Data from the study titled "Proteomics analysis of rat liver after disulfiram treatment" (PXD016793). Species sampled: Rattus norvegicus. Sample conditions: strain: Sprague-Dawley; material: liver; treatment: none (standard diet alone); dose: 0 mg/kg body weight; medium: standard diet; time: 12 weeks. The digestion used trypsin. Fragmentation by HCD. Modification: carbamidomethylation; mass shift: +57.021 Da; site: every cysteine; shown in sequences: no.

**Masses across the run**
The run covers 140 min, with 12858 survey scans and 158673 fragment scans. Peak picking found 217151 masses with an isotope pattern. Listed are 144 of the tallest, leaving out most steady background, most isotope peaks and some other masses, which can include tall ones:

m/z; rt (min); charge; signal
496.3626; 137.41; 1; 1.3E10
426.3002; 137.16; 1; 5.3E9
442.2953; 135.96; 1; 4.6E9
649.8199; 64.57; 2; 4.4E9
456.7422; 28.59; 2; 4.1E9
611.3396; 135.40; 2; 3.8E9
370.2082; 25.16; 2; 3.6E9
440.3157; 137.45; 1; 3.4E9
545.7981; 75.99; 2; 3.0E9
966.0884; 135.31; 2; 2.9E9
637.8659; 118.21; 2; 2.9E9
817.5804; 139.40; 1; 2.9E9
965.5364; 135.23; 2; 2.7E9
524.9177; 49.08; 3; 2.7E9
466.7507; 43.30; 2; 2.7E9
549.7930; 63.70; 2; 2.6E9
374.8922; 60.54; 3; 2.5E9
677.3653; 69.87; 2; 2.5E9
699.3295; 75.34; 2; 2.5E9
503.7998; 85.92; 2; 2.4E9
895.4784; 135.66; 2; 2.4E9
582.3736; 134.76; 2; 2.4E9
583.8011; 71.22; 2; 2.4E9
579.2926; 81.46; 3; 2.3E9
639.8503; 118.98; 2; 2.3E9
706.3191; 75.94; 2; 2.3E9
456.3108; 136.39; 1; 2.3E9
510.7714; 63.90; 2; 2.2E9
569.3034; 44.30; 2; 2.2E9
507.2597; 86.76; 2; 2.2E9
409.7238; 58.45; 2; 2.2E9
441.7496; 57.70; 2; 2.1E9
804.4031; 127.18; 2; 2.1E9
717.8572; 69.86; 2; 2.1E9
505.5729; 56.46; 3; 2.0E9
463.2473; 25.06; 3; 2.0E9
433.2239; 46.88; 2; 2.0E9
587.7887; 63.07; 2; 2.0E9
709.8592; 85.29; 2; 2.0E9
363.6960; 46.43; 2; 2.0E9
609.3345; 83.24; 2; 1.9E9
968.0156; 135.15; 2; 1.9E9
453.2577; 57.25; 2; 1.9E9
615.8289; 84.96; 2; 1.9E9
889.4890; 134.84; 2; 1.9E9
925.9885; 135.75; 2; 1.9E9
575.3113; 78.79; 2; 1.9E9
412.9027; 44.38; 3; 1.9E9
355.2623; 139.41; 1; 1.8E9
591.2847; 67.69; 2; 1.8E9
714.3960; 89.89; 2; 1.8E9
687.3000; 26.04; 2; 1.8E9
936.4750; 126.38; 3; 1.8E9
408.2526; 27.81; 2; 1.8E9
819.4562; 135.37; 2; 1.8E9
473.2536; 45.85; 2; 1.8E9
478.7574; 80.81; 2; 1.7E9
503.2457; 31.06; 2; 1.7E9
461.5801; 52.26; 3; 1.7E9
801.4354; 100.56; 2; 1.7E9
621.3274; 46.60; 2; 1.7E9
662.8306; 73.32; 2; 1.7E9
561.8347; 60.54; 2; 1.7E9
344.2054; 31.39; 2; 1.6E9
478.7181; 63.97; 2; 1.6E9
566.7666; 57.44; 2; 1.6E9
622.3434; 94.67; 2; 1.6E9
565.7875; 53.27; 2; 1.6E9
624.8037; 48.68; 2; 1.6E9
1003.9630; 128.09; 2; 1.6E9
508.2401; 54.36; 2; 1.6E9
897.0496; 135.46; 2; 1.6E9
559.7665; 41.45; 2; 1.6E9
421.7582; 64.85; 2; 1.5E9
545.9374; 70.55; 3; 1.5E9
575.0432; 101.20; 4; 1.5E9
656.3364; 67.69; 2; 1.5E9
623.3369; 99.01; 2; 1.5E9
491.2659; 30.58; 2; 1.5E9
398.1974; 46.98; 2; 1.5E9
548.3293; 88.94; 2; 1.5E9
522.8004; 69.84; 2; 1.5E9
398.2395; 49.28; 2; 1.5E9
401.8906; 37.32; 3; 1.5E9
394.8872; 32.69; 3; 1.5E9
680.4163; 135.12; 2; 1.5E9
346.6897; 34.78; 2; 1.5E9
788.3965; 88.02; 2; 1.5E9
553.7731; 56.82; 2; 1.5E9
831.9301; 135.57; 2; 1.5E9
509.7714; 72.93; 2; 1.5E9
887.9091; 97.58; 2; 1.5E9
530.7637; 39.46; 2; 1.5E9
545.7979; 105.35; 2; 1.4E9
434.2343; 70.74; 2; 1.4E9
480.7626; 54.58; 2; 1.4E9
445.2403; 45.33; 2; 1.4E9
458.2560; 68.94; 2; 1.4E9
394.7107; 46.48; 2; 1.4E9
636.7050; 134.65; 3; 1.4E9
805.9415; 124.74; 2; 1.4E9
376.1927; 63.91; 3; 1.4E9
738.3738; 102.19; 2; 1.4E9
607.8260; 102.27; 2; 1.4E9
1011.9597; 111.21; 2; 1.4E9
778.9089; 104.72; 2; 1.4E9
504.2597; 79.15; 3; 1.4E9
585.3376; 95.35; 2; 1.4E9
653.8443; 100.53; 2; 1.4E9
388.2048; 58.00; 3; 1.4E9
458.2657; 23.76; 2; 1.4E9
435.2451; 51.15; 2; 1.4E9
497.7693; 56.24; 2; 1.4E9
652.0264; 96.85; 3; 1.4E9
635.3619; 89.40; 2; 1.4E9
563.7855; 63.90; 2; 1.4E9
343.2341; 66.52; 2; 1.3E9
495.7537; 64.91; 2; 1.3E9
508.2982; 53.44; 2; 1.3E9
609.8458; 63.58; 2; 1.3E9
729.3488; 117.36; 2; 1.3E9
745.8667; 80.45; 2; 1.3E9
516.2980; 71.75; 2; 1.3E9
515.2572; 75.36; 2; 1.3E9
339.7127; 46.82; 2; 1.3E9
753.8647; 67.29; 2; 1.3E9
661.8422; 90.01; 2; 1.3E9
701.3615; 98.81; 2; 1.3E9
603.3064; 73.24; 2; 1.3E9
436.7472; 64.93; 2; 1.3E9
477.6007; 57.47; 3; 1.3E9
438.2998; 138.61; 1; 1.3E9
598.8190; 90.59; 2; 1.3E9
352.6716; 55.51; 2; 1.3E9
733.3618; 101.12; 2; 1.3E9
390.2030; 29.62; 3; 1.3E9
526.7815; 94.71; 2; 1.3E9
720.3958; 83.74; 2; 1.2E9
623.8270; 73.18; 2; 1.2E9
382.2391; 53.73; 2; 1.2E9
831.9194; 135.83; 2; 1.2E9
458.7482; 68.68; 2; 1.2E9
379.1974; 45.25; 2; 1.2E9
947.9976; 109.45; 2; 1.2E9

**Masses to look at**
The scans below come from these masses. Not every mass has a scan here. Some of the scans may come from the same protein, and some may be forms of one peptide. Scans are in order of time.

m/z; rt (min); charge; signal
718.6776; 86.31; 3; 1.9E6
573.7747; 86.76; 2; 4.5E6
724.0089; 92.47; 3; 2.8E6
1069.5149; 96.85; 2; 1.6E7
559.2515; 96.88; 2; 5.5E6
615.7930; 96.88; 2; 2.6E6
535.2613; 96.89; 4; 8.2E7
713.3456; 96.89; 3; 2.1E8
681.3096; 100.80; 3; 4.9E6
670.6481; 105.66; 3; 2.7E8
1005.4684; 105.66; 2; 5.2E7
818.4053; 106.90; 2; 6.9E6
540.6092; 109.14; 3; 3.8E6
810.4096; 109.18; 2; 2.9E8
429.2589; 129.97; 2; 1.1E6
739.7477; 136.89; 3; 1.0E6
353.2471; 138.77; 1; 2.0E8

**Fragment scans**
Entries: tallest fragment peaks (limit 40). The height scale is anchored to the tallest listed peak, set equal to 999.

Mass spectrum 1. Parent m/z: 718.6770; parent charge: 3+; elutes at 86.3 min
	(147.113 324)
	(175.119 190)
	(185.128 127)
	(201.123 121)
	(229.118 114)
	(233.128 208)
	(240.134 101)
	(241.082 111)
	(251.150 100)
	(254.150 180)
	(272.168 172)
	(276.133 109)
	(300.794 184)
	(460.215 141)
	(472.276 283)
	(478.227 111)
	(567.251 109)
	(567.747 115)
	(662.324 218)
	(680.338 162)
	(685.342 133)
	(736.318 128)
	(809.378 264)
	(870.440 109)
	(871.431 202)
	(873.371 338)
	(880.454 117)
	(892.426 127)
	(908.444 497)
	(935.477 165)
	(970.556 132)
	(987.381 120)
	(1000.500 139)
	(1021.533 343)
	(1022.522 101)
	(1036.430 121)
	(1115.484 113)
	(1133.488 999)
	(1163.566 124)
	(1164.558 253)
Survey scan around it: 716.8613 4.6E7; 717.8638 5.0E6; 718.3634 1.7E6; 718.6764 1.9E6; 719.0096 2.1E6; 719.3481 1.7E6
Proposed peptide: KFFQEEVIPYHEEW[+15.9949]EK (70%)
Annotated peaks: y1 = 147.113, int. EV-CO = 201.123, int. EV = 229.118, int. FQ = 276.133, y3-H2O = 460.215, y3 = 478.227, y8^2+ = 567.251, y8^2+ isotope = 567.747, b5-H2O = 662.324, b5 = 680.338, y5 = 736.318, b6 = 809.378, y6 = 873.371, a7 = 880.454, b7 = 908.444, b8 = 1021.533, y7 = 1036.430, y8-H2O = 1115.484, y8 = 1133.488

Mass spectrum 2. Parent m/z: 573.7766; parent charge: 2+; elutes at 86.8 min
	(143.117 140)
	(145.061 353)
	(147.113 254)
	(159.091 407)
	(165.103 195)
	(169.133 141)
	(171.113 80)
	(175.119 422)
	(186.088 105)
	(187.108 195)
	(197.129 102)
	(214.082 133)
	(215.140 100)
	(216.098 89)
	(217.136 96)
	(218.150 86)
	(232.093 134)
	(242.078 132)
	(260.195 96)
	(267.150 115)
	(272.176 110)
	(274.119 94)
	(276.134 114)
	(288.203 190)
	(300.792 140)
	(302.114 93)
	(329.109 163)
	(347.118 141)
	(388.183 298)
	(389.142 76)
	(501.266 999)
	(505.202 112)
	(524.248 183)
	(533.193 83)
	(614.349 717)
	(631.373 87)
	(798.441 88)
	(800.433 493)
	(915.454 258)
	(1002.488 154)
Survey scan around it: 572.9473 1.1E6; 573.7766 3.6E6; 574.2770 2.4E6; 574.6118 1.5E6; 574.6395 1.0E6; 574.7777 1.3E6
Proposed peptide: SGSDWILN[-17.0265]GSK (70%)
Annotated peaks: b2 = 145.061, y1 = 147.113, imm W = 159.091, b3-H2O = 214.082, b3 = 232.093, int. N[-17.0265]GS = 242.078, int. DW-CO = 274.119, int. DW = 302.114, b4-H2O = 329.109, b4 = 347.118, y4 = 388.183, int. SDW = 389.142, y5 = 501.266, a5 = 505.202, b5 = 533.193, y6 = 614.349, y7 = 800.433, y8 = 915.454, y9 = 1002.488

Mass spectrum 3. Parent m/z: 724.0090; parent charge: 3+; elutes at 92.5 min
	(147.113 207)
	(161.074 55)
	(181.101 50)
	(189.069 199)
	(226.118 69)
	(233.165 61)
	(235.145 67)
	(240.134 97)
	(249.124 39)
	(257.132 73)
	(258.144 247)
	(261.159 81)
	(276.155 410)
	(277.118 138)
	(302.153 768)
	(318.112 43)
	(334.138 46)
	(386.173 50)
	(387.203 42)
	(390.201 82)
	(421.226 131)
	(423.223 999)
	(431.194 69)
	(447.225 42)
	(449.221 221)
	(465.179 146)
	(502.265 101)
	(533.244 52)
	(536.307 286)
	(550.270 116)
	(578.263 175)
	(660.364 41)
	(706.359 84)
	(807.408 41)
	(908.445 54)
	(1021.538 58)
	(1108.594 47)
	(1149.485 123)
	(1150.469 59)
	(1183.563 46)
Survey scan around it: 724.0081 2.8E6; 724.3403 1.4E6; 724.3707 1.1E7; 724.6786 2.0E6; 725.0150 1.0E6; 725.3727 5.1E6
Proposed peptide: KFFQEEVIPYHEEW[+31.9898]EK (35%)
Annotated peaks: y1 = 147.113, y2-H2O = 258.144, y2 = 276.155, b8-H2O^2+ = 502.265, b7 = 908.445, b8 = 1021.538, y8 = 1149.485

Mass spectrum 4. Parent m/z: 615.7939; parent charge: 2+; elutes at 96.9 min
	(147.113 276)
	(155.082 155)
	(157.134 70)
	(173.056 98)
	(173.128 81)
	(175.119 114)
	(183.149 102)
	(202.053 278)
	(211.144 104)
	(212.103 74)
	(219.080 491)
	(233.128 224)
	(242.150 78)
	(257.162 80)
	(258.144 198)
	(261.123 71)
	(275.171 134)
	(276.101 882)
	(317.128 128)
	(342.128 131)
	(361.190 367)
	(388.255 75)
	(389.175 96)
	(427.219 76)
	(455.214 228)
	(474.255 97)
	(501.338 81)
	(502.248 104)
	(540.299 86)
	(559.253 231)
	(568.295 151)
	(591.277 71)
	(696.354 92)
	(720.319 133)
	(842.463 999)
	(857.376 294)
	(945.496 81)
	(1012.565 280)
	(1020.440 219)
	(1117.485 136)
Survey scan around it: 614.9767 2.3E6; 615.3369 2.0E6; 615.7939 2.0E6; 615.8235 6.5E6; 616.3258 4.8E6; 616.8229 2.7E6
Proposed peptide: IPYHEEWEK (99%)
Annotated peaks: y1 = 147.113, a2 = 183.149, b2 = 211.144, y2-H2O = 258.144, y8^2+ = 559.253, y4 = 591.277, y5 = 720.319, y6 = 857.376, y7 = 1020.440, y8 = 1117.485

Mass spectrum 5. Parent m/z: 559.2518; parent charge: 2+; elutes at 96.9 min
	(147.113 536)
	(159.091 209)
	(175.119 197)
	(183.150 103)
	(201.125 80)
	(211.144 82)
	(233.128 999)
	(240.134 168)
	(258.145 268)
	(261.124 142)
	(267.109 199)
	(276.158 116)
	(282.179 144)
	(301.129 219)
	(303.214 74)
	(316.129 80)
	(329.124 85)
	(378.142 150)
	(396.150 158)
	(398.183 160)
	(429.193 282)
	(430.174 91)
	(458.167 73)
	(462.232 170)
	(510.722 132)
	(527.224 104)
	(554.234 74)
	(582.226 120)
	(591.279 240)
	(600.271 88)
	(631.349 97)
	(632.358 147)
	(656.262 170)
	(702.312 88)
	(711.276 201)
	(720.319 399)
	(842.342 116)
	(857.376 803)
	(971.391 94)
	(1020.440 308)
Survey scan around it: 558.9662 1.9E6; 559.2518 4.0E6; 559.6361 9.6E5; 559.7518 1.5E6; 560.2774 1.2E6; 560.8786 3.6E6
Compared with scan 4, this peptide measures about 113.08 Da lighter. The two peak together, so the shorter may have broken off the longer in the ion source. Shared peaks include scan 4's y1, y4, y5, y6 and y7.
Proposed peptide: PYHEEWEK (99%)
Annotated peaks: y1 = 147.113, imm W = 159.091, a2 = 233.128, y2-H2O = 258.145, b2 = 261.124, int. HE = 267.109, y2 = 276.158, int. YH = 301.129, int. EW = 316.129, int. HEE-H2O = 378.142, int. HEE = 396.150, b3 = 398.183, y6^2+ = 429.193, int. YHE = 430.174, y3 = 462.232, y7^2+ = 510.722, b4 = 527.224, int. HEEW = 582.226, y4 = 591.279, b5 = 656.262, y5-H2O = 702.312, y5 = 720.319, b6 = 842.342, y6 = 857.376, b7 = 971.391, y7 = 1020.440

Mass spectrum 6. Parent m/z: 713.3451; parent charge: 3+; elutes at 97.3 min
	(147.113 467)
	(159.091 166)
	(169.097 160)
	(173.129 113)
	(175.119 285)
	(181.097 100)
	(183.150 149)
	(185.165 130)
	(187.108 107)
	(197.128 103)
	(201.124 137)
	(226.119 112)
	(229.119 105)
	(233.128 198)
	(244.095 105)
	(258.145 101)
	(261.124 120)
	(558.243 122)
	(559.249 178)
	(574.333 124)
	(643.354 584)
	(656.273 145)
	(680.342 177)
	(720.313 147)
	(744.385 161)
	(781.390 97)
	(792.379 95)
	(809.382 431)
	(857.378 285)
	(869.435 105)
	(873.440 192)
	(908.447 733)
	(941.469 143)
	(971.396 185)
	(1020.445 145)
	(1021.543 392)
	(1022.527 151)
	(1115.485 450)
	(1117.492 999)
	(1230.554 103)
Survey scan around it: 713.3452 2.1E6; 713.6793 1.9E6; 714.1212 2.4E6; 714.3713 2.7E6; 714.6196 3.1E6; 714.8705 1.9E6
Relative to scan 4, this peptide measures about 907.44 Da heavier. The two peak together, so the shorter may have broken off the longer in the ion source. The peaks in common include scan 4's y1, y5, y6, y7, y8 and y8^2+.
Proposed peptide: KFFQEEVIPYHEEWEK (99%)
Annotated peaks: y1 = 147.113, imm W = 159.091, int. EV-CO = 201.124, int. EV = 229.119, int. PY-CO = 233.128, y2-H2O = 258.145, int. PY = 261.124, y8^2+ = 559.249, b5 = 680.342, y5 = 720.313, a6 = 781.390, b6 = 809.382, y6 = 857.378, b7 = 908.447, y7 = 1020.445, b8 = 1021.543, y8 = 1117.492

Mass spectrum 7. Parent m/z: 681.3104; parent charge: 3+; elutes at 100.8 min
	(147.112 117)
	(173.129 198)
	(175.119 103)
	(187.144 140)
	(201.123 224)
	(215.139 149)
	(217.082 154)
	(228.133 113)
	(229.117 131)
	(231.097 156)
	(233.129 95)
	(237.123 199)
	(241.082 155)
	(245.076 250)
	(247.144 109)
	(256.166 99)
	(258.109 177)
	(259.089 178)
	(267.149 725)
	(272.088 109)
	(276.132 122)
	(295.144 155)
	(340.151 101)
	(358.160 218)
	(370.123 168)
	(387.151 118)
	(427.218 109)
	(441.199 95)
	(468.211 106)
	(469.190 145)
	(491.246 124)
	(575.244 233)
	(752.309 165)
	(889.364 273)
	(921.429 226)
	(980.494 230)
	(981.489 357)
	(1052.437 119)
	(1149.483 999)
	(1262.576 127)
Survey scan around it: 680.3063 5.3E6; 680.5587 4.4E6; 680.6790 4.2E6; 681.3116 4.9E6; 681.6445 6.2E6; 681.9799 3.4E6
Proposed peptide: FFQEEVIPYHEEW[+31.9898]EK (85%)
Annotated peaks: y1 = 147.112, a2 = 267.149, b2 = 295.144, int. EEV-H2O = 340.151, int. EEV = 358.160, int. QEE = 387.151, y8^2+ = 575.244, y5 = 752.309, y6 = 889.364, y7 = 1052.437, y8 = 1149.483, y9 = 1262.576

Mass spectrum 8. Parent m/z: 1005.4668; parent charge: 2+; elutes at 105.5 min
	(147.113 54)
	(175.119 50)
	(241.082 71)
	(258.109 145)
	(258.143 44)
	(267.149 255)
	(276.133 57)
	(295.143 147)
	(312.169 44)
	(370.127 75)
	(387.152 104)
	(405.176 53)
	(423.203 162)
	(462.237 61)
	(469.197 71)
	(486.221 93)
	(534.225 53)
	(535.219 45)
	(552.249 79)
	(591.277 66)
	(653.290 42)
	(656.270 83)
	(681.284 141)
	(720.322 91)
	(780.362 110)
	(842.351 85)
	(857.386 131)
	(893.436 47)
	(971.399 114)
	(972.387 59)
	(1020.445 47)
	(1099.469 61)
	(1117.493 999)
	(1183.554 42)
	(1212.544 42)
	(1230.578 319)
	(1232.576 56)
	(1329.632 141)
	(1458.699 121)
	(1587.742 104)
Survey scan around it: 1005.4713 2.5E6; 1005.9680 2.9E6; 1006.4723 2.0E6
Against scan 7, this peptide measures about 31.99 Da lighter. The peaks in common include scan 7's b2 and y1. Moved by the same mass: that scan's y5 to 720.322, y6 to 857.386, y7 to 1020.445, y8 to 1117.493, y9 to 1230.578.
Proposed peptide: FFQEEVIPYHEEWEK (99%)
Annotated peaks: y1 = 147.113, int. QE = 258.109, y2-H2O = 258.143, a2 = 267.149, int. FQ = 276.133, b2 = 295.143, int. QEE = 387.152, int. FQE = 405.176, b3 = 423.203, y3 = 462.237, int. QEEV = 486.221, b4-H2O = 534.225, b4-NH3 = 535.219, b4 = 552.249, y4 = 591.277, a5 = 653.290, int. PYHEE = 656.270, b5 = 681.284, y5 = 720.322, b6 = 780.362, int. PYHEEW = 842.351, y6 = 857.386, b7 = 893.436, y7 = 1020.445, y8-H2O = 1099.469, y8 = 1117.493, y9-H2O = 1212.544, y9 = 1230.578, y10 = 1329.632, y11 = 1458.699, y12 = 1587.742

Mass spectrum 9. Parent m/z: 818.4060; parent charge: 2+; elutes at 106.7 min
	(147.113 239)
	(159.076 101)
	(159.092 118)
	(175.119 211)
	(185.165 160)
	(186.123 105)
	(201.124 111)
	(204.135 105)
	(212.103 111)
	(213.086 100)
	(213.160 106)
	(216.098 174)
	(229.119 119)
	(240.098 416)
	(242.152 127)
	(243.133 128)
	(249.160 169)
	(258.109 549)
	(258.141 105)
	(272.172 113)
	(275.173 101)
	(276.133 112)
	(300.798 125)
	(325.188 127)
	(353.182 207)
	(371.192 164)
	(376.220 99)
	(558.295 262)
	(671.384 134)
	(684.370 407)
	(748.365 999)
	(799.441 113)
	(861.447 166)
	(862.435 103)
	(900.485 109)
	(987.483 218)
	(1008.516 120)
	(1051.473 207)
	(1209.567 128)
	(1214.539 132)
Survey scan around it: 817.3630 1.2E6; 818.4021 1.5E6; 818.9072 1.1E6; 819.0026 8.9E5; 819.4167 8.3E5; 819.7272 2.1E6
Proposed peptide: EQIEQFIPQM[+15.9949]TAGK (99%)
Annotated peaks: y1 = 147.113, y2-H2O = 186.123, y2 = 204.135, b2-H2O = 240.098, int. IE = 243.133, b2 = 258.109, y3-NH3 = 258.141, y3 = 275.173, int. QF = 276.133, b3-H2O = 353.182, b3 = 371.192, y4 = 376.220, y7-CH4SO = 684.370, y7 = 748.365, y8 = 861.447, y9 = 1008.516

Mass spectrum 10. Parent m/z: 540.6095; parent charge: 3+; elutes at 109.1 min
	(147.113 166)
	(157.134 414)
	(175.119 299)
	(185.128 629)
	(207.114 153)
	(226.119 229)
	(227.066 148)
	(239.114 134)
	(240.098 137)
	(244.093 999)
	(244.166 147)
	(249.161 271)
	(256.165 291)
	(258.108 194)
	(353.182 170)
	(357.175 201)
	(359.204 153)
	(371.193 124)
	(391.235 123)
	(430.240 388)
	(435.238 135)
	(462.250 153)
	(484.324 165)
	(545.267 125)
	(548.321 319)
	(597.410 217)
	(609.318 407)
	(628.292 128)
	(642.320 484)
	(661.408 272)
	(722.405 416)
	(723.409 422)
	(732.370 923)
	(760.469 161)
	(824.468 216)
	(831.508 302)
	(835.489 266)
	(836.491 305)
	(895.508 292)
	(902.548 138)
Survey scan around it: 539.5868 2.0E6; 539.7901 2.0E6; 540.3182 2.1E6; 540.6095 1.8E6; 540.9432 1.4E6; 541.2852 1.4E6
Compared with scan 9, the neutral mass is about 15.99 Da lighter. Shared peaks include scan 9's b2, b3 and y1. Moved by the same mass: scan 9's y7 to 732.370.
Proposed peptide: EQIEQFIPQMTAGK (90%)
Annotated peaks: y1 = 147.113, b2-H2O = 240.098, b2 = 258.108, b3-H2O = 353.182, b3 = 371.193, b5 = 628.292, y7 = 732.370
Probably co-isolated: LAAYLLLM[+15.9949]R (2+), giving y1 = 175.119, b2 = 185.128, b3 = 256.165, y3 = 435.238, y4 = 548.321, y5 = 661.408, y6 = 824.468, y7 = 895.508

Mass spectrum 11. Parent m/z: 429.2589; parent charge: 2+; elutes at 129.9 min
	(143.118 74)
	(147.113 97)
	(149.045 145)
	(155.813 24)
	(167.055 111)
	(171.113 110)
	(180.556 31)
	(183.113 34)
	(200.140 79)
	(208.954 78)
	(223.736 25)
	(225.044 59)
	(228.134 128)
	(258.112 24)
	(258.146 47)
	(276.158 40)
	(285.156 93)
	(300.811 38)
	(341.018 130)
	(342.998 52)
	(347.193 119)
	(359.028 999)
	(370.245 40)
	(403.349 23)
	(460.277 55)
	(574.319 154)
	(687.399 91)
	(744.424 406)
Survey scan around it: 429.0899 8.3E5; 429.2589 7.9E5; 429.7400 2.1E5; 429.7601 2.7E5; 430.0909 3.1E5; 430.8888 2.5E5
Proposed peptide: LGINIAEK (99%)
Annotated peaks: a2 = 143.118, y1 = 147.113, b2 = 171.113, y2-H2O = 258.146, y2 = 276.158, int. GIN = 285.156, y3 = 347.193, y4 = 460.277, y5 = 574.319, y6 = 687.399, y7 = 744.424

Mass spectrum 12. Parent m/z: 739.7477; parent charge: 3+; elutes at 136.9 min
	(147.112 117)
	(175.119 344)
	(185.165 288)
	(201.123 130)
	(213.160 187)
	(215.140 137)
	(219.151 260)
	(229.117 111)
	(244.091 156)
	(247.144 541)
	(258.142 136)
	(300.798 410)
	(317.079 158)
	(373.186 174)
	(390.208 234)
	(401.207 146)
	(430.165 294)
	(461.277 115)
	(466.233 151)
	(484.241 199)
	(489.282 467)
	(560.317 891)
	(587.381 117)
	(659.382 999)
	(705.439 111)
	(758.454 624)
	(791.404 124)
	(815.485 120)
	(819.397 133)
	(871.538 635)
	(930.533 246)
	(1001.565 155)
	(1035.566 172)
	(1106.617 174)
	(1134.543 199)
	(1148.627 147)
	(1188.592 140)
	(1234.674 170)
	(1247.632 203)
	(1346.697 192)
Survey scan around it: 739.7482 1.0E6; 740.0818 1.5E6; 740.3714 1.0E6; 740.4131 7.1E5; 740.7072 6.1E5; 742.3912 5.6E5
Proposed peptide: VFITN[+0.9840]GWLSDLVIVVAVTNR (95%)
Annotated peaks: y1 = 175.119, int. LV-CO = 185.165, int. LS = 201.123, int. LV = 213.160, int. IT = 215.140, a2 = 219.151, int. DL = 229.117, b2 = 247.144, y3-NH3 = 373.186, y3 = 390.208, b4 = 461.277, y4 = 489.282, y5 = 560.317, y6 = 659.382, y7 = 758.454, a7 = 791.404, b7 = 819.397, y8 = 871.538, b10 = 1134.543, b11 = 1247.632, b12 = 1346.697

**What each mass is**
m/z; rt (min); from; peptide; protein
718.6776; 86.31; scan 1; KFFQEEVIPYHEEW[+15.9949]EK (uncertain); Acadl, if the peptide is right
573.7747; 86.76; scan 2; SGSDWILN[-17.0265]GSK (uncertain); Acadl, if the peptide is right
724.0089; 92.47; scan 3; KFFQEEVIPYHEEW[+31.9898]EK (only a guess); Acadl, if the peptide is right
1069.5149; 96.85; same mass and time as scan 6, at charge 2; KFFQEEVIPYHEEWEK; Acadl
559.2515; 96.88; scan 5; PYHEEWEK; Acadl
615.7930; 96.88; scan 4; IPYHEEWEK; Acadl
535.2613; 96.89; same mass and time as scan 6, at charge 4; KFFQEEVIPYHEEWEK; Acadl
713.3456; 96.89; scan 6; KFFQEEVIPYHEEWEK; Acadl
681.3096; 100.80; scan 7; FFQEEVIPYHEEW[+31.9898]EK; Acadl
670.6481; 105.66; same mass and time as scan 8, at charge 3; FFQEEVIPYHEEWEK; Acadl
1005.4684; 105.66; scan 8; FFQEEVIPYHEEWEK; Acadl
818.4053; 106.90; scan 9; EQIEQFIPQM[+15.9949]TAGK; Acadl
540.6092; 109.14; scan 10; EQIEQFIPQMTAGK; Acadl
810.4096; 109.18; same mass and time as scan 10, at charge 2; EQIEQFIPQMTAGK; Acadl
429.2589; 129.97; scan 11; LGINIAEK; Acadl
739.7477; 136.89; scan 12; VFITN[+0.9840]GWLSDLVIVVAVTNR; Acadl
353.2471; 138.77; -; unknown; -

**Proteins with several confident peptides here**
- Scans 4, 5, 6, 7, 8, 9, 10, 11 and 12: 7 peptides of Long-chain specific acyl-CoA dehydrogenase, mitochondrial (Acadl, P15650). These scans cover residues 66-81, 99-106, 152-165 and 202-221 of its 430 residues. Scans 1, 2 and 3 may belong here too.